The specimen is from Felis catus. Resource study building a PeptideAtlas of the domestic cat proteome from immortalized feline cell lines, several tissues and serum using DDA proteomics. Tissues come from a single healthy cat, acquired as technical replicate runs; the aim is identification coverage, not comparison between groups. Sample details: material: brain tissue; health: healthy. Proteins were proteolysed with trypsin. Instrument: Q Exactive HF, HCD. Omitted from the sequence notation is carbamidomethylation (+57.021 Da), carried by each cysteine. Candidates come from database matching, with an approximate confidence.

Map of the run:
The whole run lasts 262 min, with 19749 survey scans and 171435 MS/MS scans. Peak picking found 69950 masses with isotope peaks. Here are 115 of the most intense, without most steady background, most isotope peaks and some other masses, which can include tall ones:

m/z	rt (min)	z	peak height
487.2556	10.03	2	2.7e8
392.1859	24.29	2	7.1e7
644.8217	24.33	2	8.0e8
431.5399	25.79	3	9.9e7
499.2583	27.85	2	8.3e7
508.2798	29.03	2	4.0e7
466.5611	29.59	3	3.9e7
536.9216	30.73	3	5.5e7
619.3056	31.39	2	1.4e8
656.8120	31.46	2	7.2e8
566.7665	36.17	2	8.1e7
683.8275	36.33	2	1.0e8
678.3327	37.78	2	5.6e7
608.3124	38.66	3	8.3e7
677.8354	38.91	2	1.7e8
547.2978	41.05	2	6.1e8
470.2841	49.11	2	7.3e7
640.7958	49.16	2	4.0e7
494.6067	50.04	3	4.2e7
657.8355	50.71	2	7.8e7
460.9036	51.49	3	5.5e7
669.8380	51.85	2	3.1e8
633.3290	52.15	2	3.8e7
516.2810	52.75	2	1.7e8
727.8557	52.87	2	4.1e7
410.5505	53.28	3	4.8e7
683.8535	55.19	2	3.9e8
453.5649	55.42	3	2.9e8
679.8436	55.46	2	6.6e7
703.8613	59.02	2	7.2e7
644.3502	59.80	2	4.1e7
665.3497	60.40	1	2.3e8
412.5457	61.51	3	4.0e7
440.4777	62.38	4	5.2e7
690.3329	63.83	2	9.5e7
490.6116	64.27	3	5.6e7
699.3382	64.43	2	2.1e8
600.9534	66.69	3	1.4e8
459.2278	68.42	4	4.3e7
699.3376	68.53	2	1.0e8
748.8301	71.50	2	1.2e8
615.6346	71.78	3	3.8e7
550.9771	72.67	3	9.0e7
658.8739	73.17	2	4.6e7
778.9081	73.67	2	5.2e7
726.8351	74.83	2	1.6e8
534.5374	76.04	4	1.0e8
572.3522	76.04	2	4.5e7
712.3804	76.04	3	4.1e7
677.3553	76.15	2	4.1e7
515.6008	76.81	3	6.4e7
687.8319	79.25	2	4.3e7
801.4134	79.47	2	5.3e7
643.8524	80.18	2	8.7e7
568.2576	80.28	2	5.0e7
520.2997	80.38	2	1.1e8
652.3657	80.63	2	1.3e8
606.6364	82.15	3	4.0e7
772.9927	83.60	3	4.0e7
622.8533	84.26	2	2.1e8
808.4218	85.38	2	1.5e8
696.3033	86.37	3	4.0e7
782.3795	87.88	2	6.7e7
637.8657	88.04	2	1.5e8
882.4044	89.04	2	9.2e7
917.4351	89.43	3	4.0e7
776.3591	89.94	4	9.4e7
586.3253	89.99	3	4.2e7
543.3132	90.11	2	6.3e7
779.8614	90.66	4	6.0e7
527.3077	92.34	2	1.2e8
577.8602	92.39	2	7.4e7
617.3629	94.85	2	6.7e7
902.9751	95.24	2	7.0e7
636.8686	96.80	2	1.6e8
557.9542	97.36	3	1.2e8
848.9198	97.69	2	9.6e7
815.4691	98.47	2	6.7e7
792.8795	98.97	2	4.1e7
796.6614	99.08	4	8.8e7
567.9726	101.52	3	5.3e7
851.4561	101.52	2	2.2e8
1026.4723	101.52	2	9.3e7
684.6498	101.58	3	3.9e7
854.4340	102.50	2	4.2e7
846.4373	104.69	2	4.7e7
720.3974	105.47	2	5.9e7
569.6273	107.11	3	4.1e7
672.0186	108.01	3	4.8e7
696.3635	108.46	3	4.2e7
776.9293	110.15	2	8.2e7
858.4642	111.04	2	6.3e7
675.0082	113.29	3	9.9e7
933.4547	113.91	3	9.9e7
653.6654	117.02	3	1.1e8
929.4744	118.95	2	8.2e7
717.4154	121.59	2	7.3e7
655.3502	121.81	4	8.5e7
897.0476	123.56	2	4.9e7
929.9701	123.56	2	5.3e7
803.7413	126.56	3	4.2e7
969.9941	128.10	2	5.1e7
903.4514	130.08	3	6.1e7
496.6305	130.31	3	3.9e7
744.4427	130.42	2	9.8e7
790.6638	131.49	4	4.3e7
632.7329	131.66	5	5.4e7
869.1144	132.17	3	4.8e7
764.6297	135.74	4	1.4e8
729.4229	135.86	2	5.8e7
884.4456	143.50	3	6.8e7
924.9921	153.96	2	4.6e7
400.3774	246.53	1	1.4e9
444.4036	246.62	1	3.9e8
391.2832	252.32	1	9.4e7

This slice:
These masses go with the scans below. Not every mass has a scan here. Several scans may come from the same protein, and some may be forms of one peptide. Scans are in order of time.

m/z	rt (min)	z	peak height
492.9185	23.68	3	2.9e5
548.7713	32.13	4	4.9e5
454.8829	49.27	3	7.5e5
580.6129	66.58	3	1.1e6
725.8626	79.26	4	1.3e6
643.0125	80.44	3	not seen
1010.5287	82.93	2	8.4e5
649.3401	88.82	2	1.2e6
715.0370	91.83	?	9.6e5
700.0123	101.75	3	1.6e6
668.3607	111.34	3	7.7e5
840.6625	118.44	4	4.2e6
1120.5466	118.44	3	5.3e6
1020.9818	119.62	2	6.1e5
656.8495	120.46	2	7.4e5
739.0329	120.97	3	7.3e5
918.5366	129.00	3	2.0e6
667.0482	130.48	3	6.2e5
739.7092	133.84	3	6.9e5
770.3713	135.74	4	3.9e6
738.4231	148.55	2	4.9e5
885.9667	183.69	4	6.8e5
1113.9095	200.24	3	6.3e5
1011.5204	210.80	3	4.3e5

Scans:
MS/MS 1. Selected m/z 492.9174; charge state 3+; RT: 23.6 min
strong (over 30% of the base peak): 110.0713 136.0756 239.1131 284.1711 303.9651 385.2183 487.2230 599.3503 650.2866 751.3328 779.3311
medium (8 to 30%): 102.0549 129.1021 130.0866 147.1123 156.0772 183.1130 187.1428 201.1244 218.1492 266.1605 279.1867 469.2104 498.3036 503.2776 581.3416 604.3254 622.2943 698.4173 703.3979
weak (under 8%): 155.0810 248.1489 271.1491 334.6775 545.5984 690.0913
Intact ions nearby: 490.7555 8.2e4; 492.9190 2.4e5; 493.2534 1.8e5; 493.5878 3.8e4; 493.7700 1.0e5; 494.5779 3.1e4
Hits:
#1 NRESYEVTLTHK - 0.99
Fragment ions:
102.0549  E immonium
110.0713  H immonium
129.1021  y1-H2O+
130.0866  y1-NH3+
136.0756  Y immonium
147.1123  y1+
183.1130  int. VT-H2O
201.1244  int. VT
239.1131  int. TH
266.1605  y2-H2O+
271.1491  b2+
284.1711  y2+
385.2183  y3+
469.2104  b4-H2O+
487.2230  b4+
498.3036  y4+
581.3416  y5-H2O+
599.3503  y5+
622.2943  a5+
650.2866  b5+
698.4173  y6+
751.3328  a6+
779.3311  b6+

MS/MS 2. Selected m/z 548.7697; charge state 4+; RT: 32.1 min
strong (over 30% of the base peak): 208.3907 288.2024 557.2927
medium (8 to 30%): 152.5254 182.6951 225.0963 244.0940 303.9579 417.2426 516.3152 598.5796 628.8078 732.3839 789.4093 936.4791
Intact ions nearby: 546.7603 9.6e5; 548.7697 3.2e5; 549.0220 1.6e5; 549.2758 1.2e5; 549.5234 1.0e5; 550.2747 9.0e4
Hits:
#1 HSLHQPHHGPQFGSEVELR - 0.90
Fragment ions:
225.0963  b2+
288.2024  y2+
417.2426  y3+
516.3152  y4+
628.8078  b11++
732.3839  y6+
789.4093  y7+
936.4791  y8+

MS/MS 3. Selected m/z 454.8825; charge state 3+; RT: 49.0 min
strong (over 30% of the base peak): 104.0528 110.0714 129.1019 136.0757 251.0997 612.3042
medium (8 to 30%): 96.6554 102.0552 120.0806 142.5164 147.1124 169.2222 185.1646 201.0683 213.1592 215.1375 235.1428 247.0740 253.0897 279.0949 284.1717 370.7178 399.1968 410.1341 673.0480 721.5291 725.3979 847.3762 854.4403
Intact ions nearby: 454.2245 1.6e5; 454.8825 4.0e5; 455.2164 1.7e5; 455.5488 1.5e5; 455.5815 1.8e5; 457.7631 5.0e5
Hits:
#1 MDYVEINVDHK - 0.99
Fragment ions:
102.0552  E immonium
104.0528  M immonium
110.0714  H immonium
129.1019  y1-H2O+
136.0757  Y immonium
147.1124  y1+
247.0740  b2+
251.0997  int. DY-CO
279.0949  int. DY
284.1717  y2+
399.1968  y3+
410.1341  b3+
612.3042  y5+
725.3979  y6+
847.3762  b7-H2O+
854.4403  y7+

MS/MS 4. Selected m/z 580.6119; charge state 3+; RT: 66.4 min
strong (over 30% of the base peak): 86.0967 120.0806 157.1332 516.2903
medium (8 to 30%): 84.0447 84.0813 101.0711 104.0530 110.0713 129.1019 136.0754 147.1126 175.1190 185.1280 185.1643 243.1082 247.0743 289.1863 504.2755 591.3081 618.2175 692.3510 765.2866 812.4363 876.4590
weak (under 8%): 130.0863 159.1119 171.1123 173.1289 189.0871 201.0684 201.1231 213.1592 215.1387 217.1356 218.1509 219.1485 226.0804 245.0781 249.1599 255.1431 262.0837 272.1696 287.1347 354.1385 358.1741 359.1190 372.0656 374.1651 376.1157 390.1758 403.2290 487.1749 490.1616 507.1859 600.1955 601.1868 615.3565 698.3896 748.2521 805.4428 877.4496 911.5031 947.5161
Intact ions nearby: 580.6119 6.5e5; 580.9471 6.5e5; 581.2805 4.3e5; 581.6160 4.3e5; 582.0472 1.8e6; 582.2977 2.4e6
Hits:
#1 MDENQFVAITSTNAAK - 0.99
Fragment ions:
84.0447  E-H2O immonium
84.0813  K-NH3 immonium
86.0967  L/I immonium
101.0711  Q immonium
104.0530  M immonium
120.0806  F immonium
129.1019  y1-H2O+
130.0863  y1-NH3+
147.1126  y1+
157.1332  int. AI-CO
171.1123  int. VA
185.1280  int. AI
189.0871  int. TS
201.1231  y2-NH3+
215.1387  int. IT
218.1509  y2+
243.1082  int. NQ
245.0781  int. DE
247.0743  b2+
287.1347  int. TNA
289.1863  y3+
358.1741  int. TNAA
359.1190  int. DEN
374.1651  int. STNA
376.1157  b3+
390.1758  int. NQF
403.2290  y4+
487.1749  int. DENQ
490.1616  b4+
504.2755  y5+
591.3081  y6+
601.1868  b5-NH3+
618.2175  b5+
692.3510  y7+
748.2521  b6-NH3+
765.2866  b6+
805.4428  y8+

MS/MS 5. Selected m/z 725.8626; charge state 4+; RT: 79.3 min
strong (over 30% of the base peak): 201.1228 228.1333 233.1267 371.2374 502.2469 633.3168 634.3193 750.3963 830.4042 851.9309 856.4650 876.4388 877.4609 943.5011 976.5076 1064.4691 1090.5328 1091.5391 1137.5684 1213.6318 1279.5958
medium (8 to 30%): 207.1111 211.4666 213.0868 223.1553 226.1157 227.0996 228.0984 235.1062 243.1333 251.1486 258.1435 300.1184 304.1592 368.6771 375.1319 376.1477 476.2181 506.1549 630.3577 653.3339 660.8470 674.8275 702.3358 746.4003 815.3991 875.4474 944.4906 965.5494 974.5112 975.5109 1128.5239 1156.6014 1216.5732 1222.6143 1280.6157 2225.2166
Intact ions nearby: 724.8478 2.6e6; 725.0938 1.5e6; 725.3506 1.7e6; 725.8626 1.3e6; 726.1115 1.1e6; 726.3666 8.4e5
Hits:
#1 SMKEPLEAQNIPDSFGNVSPEMKPVR - 0.90
Fragment ions:
300.1184  int. PDS
371.2374  y3+
476.2181  b4+
815.3991  b7+
830.4042  y15++
856.4650  y7+
943.5011  y8+
1128.5239  b10+
1156.6014  y10+
1213.6318  y11+
Another precursor seems to contribute: VAGMDVELTVEER, 2+, precursor 724.36. Ions: b3+ 228.1333, y2+ 304.1592, y5+ 633.3168, y6+ 746.4003, y8+ 974.5112

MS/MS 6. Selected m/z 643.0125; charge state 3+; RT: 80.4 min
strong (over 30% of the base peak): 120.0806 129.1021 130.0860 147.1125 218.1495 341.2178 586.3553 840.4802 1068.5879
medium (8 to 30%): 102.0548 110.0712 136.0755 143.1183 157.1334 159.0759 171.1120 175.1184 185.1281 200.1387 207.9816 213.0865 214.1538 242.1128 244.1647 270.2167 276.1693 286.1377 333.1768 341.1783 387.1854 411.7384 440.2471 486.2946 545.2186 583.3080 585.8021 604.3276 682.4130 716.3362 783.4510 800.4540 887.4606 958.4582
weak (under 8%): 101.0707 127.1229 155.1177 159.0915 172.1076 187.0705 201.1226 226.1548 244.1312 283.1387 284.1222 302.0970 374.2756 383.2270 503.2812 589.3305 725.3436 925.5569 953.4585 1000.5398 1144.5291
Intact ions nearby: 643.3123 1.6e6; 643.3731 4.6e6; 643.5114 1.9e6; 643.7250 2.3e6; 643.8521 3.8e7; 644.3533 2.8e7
Hits:
#1 IAVGSDADVVIWDPDKVK - 0.90
Fragment ions:
129.1021  y1-H2O+
130.0860  y1-NH3+
147.1125  y1+
157.1334  a2+
159.0915  W immonium
185.1281  b2+
286.1377  int. ADV
302.0970  int. DAD
341.1783  int. PDK
341.2178  b4+
374.2756  y3+
440.2471  int. PDKV
586.3553  y5+
887.4606  y7+
1000.5398  y8+

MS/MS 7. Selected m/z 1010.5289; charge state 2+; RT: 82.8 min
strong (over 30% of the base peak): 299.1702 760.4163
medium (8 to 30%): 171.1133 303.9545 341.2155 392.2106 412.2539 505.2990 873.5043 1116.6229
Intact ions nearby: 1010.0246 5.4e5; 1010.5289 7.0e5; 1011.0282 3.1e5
Hits:
#1 AVQLMASSN(deam)GSVLPSALSASK via the M+1 peak - 0.75
#2 AVQLMASSNGSVLPSALSASK via the M+2 peak - 0.15
The 1 Da shift has two readings: isotope or deamidation.
Fragment ions for the leading candidate:
171.1133  b2+
299.1702  b3+
341.2155  int. VQL
392.2106  y4+
412.2539  b4+
505.2990  y5+
760.4163  y8+
873.5043  y9+
1116.6229  y12+

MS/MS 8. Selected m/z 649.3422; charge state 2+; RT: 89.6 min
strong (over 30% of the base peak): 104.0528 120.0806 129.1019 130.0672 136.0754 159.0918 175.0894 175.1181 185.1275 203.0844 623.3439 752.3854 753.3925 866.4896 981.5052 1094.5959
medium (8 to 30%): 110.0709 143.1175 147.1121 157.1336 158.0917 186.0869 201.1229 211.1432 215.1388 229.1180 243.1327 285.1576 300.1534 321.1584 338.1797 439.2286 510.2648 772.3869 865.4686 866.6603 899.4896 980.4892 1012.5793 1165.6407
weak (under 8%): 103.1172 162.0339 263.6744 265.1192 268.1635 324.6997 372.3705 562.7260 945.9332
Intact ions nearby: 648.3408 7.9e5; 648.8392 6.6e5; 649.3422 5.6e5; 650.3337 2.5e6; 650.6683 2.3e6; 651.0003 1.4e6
Hits:
#1 LGLDFEIATYR - 0.99
Fragment ions:
120.0806  F immonium
136.0754  Y immonium
143.1175  a2+
158.0917  y1-NH3+
175.1181  y1+
321.1584  y2-NH3+
338.1797  y2+
439.2286  y3+
510.2648  y4+
623.3439  y5+
752.3854  y6+

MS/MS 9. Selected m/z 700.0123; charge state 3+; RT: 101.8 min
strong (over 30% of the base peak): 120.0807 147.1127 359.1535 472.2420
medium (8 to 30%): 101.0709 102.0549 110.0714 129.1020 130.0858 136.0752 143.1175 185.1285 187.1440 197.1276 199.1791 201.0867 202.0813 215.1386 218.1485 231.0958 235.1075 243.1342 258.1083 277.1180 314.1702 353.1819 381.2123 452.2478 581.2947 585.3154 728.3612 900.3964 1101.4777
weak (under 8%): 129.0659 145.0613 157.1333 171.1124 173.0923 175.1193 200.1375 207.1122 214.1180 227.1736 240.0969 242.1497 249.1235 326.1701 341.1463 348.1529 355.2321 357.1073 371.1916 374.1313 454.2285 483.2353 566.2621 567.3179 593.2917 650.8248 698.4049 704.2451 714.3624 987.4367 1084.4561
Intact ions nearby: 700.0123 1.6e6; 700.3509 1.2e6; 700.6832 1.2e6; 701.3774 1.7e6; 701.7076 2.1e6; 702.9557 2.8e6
Hits:
#1 ITEQLIEAVNSGDFEAYAK - 0.99
Fragment ions:
101.0709  Q immonium
102.0549  E immonium
120.0807  F immonium
129.1020  y1-H2O+
130.0858  y1-NH3+
136.0752  Y immonium
143.1175  int. AV-CO
145.0613  int. SG
147.1127  y1+
171.1124  int. AV
173.0923  int. EA-CO
187.1440  a2+
197.1276  b2-H2O+
199.1791  int. LI-CO
200.1375  y2-H2O+
201.0867  int. EA
202.0813  int. NS
207.1122  int. AY-CO
214.1180  int. VN
215.1386  b2+
218.1485  y2+
227.1736  int. LI
231.0958  int. TE
235.1075  int. AY
240.0969  int. EQ-H2O
242.1497  int. QL
243.1342  int. IE
249.1235  int. FE-CO
258.1083  int. EQ
277.1180  int. FE
314.1702  int. IEA
326.1701  b3-H2O+
341.1463  int. TEQ-H2O
348.1529  int. FEA
353.1819  int. EQL-H2O
355.2321  int. QLI
359.1535  int. TEQ
371.1916  int. EQL
374.1313  int. NSGD
381.2123  y3+
452.2478  y4+
454.2285  b4-H2O+
472.2420  b4+
567.3179  b5-H2O+
581.2947  y5+
585.3154  b5+
698.4049  b6+
728.3612  y6+
900.3964  y8+
987.4367  y9+
1084.4561  y10-NH3+
1101.4777  y10+

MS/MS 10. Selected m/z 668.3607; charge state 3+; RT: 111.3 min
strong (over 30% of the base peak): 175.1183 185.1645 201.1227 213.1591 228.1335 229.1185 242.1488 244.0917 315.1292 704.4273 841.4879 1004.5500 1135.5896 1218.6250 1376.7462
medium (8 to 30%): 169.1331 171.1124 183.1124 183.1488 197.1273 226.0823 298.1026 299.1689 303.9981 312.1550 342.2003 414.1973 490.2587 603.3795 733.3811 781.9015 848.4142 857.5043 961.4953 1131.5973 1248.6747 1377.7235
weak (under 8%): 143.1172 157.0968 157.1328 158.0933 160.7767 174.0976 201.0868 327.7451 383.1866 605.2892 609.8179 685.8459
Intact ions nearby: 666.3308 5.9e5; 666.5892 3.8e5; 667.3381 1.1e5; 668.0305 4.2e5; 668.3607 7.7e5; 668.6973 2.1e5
Hits:
#1 IDLVGSSISGILDKDLSDR - 0.99
Fragment ions:
158.0933  y1-NH3+
175.1183  y1+
201.1227  a2+
229.1185  b2+
342.2003  b3+
490.2587  y4+
605.2892  y5+
609.8179  y11++
733.3811  y6+
781.9015  y15++
848.4142  y7+
961.4953  y8+
1131.5973  y10+
1218.6250  y11+

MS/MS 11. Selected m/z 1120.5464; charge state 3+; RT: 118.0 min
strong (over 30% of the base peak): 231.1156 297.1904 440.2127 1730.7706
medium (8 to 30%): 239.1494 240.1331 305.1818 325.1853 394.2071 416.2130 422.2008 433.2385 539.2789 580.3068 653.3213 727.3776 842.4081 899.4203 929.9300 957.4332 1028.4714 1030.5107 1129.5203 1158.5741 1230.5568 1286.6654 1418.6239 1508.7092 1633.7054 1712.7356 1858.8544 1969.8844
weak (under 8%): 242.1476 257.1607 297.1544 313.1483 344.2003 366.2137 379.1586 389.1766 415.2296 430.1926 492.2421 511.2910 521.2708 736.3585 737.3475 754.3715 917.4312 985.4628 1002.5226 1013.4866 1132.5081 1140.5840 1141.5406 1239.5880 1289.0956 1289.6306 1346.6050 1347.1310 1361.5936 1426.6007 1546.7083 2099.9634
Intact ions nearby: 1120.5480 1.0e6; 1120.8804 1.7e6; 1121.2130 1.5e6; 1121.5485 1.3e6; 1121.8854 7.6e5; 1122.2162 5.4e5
Hits:
#1 MVIPGGIDVNTYLQKPSQGMTTADDFFQGTK - 0.99
Fragment ions:
231.1156  b2+
242.1476  int. LQ
257.1607  int. QK
305.1818  y3+
313.1483  int. PSQ
325.1853  int. IPGG
344.2003  b3+
379.1586  int. NTY
415.2296  y4-H2O+
416.2130  y4-NH3+
430.1926  int. DVNT
433.2385  y4+
440.2127  int. PGGID
492.2421  int. NTYL
539.2789  int. PGGIDV
580.3068  y5+
727.3776  y6+
842.4081  y7+
929.9300  y17++
957.4332  y8+
985.4628  y18-NH3++
1028.4714  y9+
1129.5203  y10+
1230.5568  y11+
1239.5880  y22++
1289.0956  y23++
1346.6050  y24++
1361.5936  y12+
1418.6239  y13+
1508.7092  y28++
1546.7083  y14+
1633.7054  y15+
1712.7356  y16-H2O+
1730.7706  y16+
1858.8544  y17+
1969.8844  y18-NH3+

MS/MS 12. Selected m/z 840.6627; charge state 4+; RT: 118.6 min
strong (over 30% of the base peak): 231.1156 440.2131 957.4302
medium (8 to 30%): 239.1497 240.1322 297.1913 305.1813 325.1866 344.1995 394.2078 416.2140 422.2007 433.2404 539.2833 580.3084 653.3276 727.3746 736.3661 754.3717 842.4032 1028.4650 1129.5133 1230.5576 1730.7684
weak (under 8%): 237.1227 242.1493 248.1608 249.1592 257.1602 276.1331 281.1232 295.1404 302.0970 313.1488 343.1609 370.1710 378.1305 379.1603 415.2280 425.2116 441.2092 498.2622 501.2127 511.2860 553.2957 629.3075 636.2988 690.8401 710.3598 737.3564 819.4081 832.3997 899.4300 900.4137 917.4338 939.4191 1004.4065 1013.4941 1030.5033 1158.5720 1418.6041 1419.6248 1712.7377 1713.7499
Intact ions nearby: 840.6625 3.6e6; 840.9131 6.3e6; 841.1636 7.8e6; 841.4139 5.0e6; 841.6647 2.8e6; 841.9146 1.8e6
Same neutral mass as scan 11, in a different charge state. The peaks in common include scan 11's y5+, y6+, y7+, y8+, y9+, y10+, y11+ and y16+.
Hits:
#1 MVIPGGIDVNTYLQKPSQGMTTADDFFQGTK - 0.90
Fragment ions:
231.1156  b2+
242.1493  int. LQ
248.1608  y2+
257.1602  int. QK
276.1331  int. FQ
295.1404  int. PSQ-H2O
302.0970  int. ADD
305.1813  y3+
313.1488  int. PSQ
325.1866  int. IPGG
343.1609  int. GGID
344.1995  b3+
370.1710  int. PSQG
378.1305  int. DDF
379.1603  int. NTY
415.2280  y4-H2O+
416.2140  y4-NH3+
433.2404  y4+
440.2131  int. PGGID
501.2127  int. PSQGM
539.2833  int. PGGIDV
580.3084  y5+
727.3746  y6+
842.4032  y7+
939.4191  y8-H2O+
957.4302  y8+
1028.4650  y9+
1129.5133  y10+
1230.5576  y11+
1713.7499  y16-NH3+
1730.7684  y16+

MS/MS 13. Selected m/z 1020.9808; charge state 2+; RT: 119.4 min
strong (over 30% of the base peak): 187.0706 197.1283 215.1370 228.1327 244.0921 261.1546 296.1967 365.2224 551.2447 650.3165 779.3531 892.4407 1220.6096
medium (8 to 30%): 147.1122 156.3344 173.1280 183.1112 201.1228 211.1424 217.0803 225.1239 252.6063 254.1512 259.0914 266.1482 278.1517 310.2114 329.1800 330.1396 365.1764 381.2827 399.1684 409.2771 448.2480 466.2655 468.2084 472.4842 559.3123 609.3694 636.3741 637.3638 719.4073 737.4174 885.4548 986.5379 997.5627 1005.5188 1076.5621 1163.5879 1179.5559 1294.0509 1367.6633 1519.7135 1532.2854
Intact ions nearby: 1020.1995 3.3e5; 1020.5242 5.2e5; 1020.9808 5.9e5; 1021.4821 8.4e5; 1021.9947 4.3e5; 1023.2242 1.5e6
Hits:
#1 ELGEGSTFGSALIEVGESMK - 0.90
Fragment ions:
147.1122  y1+
215.1370  a2+
225.1239  b2-H2O+
244.0921  int. GEG
278.1517  y2+
329.1800  int. GSAL
365.1764  y3+
468.2084  b5-H2O+
551.2447  y5+
650.3165  y6+
779.3531  y7+
892.4407  y8+
1005.5188  y9+
1076.5621  y10+
1163.5879  y11+
1220.6096  y12+
1367.6633  y13+

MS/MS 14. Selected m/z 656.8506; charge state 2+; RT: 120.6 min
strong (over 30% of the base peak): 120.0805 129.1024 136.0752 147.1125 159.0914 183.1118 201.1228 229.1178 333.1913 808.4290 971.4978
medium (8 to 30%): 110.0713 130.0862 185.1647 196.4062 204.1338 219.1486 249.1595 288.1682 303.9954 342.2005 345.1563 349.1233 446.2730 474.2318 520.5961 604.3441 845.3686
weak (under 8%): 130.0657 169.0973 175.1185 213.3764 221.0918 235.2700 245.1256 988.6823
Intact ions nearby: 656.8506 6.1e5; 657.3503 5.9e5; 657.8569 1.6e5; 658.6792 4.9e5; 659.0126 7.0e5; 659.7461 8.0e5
Hits:
#1 IDIYGFSALWK - 0.99
Fragment ions:
120.0805  F immonium
129.1024  y1-H2O+
130.0862  y1-NH3+
136.0752  Y immonium
147.1125  y1+
159.0914  W immonium
201.1228  a2+
221.0918  int. YG
229.1178  b2+
333.1913  y2+
342.2005  b3+
446.2730  y3+
604.3441  y5+
808.4290  y7+
971.4978  y8+

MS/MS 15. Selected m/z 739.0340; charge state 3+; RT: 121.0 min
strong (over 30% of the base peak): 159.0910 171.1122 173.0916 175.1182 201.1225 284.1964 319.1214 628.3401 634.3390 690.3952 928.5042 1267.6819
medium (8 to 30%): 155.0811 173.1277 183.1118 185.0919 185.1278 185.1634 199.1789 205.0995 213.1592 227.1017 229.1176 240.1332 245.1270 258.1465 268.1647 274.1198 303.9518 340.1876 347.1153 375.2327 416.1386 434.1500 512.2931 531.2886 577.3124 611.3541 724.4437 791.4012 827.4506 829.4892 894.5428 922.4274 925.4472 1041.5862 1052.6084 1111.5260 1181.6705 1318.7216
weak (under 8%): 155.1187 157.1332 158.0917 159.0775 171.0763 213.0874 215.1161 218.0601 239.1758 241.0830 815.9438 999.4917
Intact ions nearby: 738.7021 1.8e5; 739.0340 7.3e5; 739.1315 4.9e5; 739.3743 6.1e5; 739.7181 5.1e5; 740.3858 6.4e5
Hits:
#1 TAICWSLDPELTHIMAISR via the M+1 peak - 0.99
Fragment ions:
155.0811  b2-H2O+
158.0917  y1-NH3+
159.0910  W immonium
173.0916  b2+
175.1182  y1+
245.1270  y2-NH3+
268.1647  b3-H2O+
340.1876  int. PEL
375.2327  y3+
416.1386  int. CWS-H2O
434.1500  int. CWS
512.2931  y9-H2O++
577.3124  y5+
634.3390  y11++
690.3952  y6+
827.4506  y7+
928.5042  y8+
1041.5862  y9+
1267.6819  y11+

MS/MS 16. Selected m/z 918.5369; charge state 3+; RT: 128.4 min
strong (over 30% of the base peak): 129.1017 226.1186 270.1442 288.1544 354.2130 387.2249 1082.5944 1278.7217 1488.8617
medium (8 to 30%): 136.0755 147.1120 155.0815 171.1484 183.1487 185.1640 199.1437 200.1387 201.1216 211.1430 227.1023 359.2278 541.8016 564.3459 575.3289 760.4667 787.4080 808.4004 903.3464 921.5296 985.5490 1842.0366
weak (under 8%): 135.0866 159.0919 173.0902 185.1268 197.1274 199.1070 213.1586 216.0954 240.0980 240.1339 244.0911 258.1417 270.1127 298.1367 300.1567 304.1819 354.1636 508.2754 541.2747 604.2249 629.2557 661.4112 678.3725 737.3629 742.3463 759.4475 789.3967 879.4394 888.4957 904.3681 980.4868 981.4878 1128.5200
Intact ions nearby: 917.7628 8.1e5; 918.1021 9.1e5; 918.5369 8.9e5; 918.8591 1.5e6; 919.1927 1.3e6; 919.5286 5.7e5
Hits:
#1 SSLVISDPIPGAKPLPVPPELAPFVGR - 0.90
Fragment ions:
155.0815  int. PG
183.1487  int. PI-CO
185.1268  int. LA
185.1640  int. LV-CO
197.1274  int. PV
199.1070  int. PE-CO
200.1387  int. AK
201.1216  int. SL
211.1430  int. PI
213.1586  int. LV
226.1186  int. PGA
227.1023  int. PE
270.1442  b3-H2O+
288.1544  b3+
354.2130  int. PGAK
359.2278  a4+
387.2249  b4+
508.2754  int. PPELA
541.8016  y10++
564.3459  int. PIPGAK
575.3289  y5+
759.4475  y7+
888.4957  y8+
921.5296  y18++
985.5490  y9+
1082.5944  y10+
1278.7217  y12+
1488.8617  y14+
1842.0366  y18+

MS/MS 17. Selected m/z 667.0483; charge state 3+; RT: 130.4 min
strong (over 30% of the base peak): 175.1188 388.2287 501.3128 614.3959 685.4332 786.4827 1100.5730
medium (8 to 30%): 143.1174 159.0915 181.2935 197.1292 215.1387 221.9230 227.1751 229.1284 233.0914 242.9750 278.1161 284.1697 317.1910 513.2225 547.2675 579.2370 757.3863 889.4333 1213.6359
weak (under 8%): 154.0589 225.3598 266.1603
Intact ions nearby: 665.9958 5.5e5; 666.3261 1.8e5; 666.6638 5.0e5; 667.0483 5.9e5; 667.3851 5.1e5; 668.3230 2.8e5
Hits:
#1 KVSLLGWSDGGITALIAAAR - 0.90
Fragment ions:
159.0915  W immonium
175.1188  y1+
197.1292  int. IT-H2O
215.1387  int. IT
227.1751  int. LL
229.1284  y2-NH3+
317.1910  y3+
388.2287  y4+
501.3128  y5+
614.3959  y6+
685.4332  y7+
786.4827  y8+
1100.5730  b11+
1213.6359  b12+

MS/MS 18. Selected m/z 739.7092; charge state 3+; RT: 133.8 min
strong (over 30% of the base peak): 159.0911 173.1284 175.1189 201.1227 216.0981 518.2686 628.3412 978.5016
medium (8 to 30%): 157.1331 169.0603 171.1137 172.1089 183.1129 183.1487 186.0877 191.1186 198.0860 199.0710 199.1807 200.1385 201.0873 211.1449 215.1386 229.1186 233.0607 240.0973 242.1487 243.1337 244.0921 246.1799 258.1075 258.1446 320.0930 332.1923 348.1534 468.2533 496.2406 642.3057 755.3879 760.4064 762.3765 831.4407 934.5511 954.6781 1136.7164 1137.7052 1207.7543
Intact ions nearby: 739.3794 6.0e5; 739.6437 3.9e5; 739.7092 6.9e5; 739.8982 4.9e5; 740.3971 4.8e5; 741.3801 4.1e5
Hits:
#1 LQEEAALLNQEFAEIWGQK - 0.90
Fragment ions:
159.0911  W immonium
242.1487  b2+
258.1446  y2-NH3+
332.1923  y3+
348.1534  int. EFA
518.2686  y4+
642.3057  b6+
755.3879  b7+
760.4064  y6+
831.4407  y7+
978.5016  y8+

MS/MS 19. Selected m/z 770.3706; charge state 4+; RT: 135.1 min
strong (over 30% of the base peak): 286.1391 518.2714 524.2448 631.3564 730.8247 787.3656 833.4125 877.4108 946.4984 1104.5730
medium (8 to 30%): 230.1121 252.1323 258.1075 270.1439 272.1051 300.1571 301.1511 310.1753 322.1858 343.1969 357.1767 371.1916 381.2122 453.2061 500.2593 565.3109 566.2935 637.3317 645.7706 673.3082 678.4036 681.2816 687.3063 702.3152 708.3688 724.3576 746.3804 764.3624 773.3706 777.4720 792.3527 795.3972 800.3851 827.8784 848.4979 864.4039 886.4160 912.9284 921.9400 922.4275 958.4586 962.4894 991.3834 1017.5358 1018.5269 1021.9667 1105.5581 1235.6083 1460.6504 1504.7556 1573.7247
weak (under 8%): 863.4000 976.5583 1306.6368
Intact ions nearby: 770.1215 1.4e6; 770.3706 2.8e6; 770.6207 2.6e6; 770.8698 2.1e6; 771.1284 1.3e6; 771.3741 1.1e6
Hits: no reliable match

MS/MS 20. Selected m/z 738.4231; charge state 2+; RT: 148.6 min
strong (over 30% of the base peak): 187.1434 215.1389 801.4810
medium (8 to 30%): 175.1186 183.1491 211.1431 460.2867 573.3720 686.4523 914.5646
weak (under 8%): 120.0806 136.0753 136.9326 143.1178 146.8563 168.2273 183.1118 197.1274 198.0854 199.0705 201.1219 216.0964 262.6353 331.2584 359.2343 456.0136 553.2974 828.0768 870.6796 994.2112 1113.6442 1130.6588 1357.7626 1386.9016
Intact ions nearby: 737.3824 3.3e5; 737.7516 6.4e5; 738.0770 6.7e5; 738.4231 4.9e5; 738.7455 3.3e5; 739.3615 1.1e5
Hits:
#1 VMSKSAADIITLAR - 0.90
Fragment ions:
175.1186  y1+
460.2867  y4+
573.3720  y5+
686.4523  y6+
801.4810  y7+

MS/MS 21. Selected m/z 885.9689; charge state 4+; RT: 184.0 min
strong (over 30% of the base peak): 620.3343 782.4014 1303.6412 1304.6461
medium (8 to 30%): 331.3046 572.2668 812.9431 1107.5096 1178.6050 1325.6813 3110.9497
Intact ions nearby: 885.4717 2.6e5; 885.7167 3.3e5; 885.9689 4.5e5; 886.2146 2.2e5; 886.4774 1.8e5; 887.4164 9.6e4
Hits:
#1 AKGGEEPLPEGLFWLLVTGQIPTEEQVSWLSK via the M+2 peak - 0.55
Fragment ions:
572.2668  b6+
620.3343  y5+
782.4014  b8+
1178.6050  b12+
1303.6412  y11+
1304.6461  y11+ 13C
1325.6813  b13+

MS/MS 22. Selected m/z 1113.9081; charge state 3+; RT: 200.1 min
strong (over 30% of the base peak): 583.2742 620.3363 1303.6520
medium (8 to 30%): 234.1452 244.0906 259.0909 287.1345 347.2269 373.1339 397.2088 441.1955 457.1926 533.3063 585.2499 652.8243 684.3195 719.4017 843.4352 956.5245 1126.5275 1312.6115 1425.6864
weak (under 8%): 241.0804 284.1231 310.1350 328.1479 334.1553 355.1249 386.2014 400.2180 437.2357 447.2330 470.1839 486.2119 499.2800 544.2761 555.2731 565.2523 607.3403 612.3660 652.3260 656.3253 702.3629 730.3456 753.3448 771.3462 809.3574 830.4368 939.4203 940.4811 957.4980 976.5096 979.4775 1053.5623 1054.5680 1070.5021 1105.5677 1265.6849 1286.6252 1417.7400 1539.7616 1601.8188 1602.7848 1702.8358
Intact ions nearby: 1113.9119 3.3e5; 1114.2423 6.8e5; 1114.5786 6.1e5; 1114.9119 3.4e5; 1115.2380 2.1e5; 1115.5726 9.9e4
Hits:
#1 GGEEPLPEGLFWLLVTGQIPTEEQVSWLSK - 0.99
Fragment ions:
234.1452  y2+
241.0804  int. EE-H2O
244.0906  b3+
259.0909  int. EE
284.1231  int. PEG
287.1345  int. TGQ
328.1479  int. PTE
334.1553  int. FW
347.2269  y3+
355.1249  b4-H2O+
373.1339  b4+
386.2014  int. VTGQ
397.2088  int. LPEG
400.2180  int. TGQI
437.2357  int. EPLP
447.2330  int. LFW
457.1926  int. PTEE
470.1839  b5+
533.3063  y4+
544.2761  y9-H2O++
555.2731  a6+
565.2523  b6-H2O+
583.2742  b6+
585.2499  int. PTEEQ
607.3403  int. PLPEGL
620.3363  y5+
652.3260  y11++
684.3195  int. PTEEQV
719.4017  y6+
809.3574  b8+
830.4368  y7-NH3+
843.4352  y15-NH3++
976.5096  y8+
979.4775  b10+
1105.5677  y9+
1126.5275  b11+
1286.6252  y11-NH3+
1303.6520  y11+
1312.6115  b12+
1425.6864  b13+
1601.8188  y14+
1702.8358  y15+

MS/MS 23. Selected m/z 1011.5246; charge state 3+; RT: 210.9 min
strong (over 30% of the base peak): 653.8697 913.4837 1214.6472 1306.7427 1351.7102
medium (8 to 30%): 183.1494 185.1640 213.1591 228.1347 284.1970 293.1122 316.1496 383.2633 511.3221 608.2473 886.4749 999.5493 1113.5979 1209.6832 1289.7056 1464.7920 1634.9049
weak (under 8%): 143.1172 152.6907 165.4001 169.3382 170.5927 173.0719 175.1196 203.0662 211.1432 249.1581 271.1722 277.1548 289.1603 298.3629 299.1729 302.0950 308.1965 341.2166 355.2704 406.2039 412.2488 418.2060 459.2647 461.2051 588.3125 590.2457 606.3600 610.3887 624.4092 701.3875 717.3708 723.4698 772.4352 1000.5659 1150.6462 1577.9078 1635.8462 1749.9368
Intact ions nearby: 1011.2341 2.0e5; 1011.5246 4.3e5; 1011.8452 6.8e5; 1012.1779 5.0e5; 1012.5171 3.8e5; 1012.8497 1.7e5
Hits:
#1 SDLYEVIQSTFDGLLHTSLPVWLENR - 0.99
Fragment ions:
175.1196  y1+
203.0662  b2+
284.1970  int. GLL
289.1603  y2+
316.1496  b3+
341.2166  int. VIQ
418.2060  y3+
461.2051  b4-H2O+
590.2457  b5-H2O+
608.2473  b5+
717.3708  y5+
913.4837  y7+
1113.5979  y9+
1214.6472  y10+
1351.7102  y11+
1464.7920  y12+
1577.9078  y13+
1634.9049  y14+
1749.9368  y15+

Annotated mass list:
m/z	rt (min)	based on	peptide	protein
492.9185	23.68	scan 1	NRESYEVTLTHK	OCIAD1
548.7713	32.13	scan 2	HSLHQPHHGPQFGSEVELR	ACE
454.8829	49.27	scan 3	MDYVEINVDHK	HDLBP
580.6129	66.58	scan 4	MDENQFVAITSTNAAK	CRMP1
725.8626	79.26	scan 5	SMKEPLEAQNIPDSFGNVSPEMKPVR	LXN
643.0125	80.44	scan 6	IAVGSDADVVIWDPDKVK	CRMP1
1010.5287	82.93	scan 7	AVQLMASSN(deam)GSVLPSALSASK via the M+1 peak (uncertain)	BAIAP2
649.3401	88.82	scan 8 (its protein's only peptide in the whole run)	LGLDFEIATYR	KRT88 (or a close relative) (rests on one peptide)
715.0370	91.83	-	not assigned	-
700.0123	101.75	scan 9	ITEQLIEAVNSGDFEAYAK	CAMK2B
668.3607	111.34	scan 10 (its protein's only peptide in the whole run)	IDLVGSSISGILDKDLSDR	SH3KBP1 (rests on one peptide)
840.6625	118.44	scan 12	MVIPGGIDVNTYLQKPSQGMTTADDFFQGTK	CRMP1
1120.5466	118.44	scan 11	MVIPGGIDVNTYLQKPSQGMTTADDFFQGTK	CRMP1
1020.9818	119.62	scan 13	ELGEGSTFGSALIEVGESMK	SH3GL3
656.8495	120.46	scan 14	IDIYGFSALWK	LGALS3
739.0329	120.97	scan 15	TAICWSLDPELTHIMAISR via the M+1 peak	ACE
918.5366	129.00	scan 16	SSLVISDPIPGAKPLPVPPELAPFVGR	BAIAP2
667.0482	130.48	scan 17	KVSLLGWSDGGITALIAAAR	BPHL
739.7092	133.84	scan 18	LQEEAALLNQEFAEIWGQK	ACE
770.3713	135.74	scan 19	not assigned	-
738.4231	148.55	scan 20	VMSKSAADIITLAR	CRMP1
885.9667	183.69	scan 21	AKGGEEPLPEGLFWLLVTGQIPTEEQVSWLSK via the M+2 peak (uncertain)	Citrate synthase (A0ABI7ZYG6), if the peptide is right
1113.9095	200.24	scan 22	GGEEPLPEGLFWLLVTGQIPTEEQVSWLSK	Citrate synthase (A0ABI7ZYG6)
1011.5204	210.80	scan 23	SDLYEVIQSTFDGLLHTSLPVWLENR	GART

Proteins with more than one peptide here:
- Scans 2, 15 and 18: 3 peptides of Angiotensin-converting enzyme (ACE, A0ABI7Z7Y4). These scans cover residues 91-109, 172-190 and 1296-1314 of its 1316 residues.
- Scans 4, 6, 11, 12 and 20: 4 peptides of Amidohydrolase-related domain-containing protein (CRMP1, A0ABI7Y6J8). These scans cover residues 178-208, 369-382, 489-504 and 515-532 of its 686 residues.
- Scans 7 and 16: 2 peptides of BAR/IMD domain-containing adapter protein 2 (BAIAP2, A0ABI7ZSN9). These scans cover residues 240-287 of its 552 residues.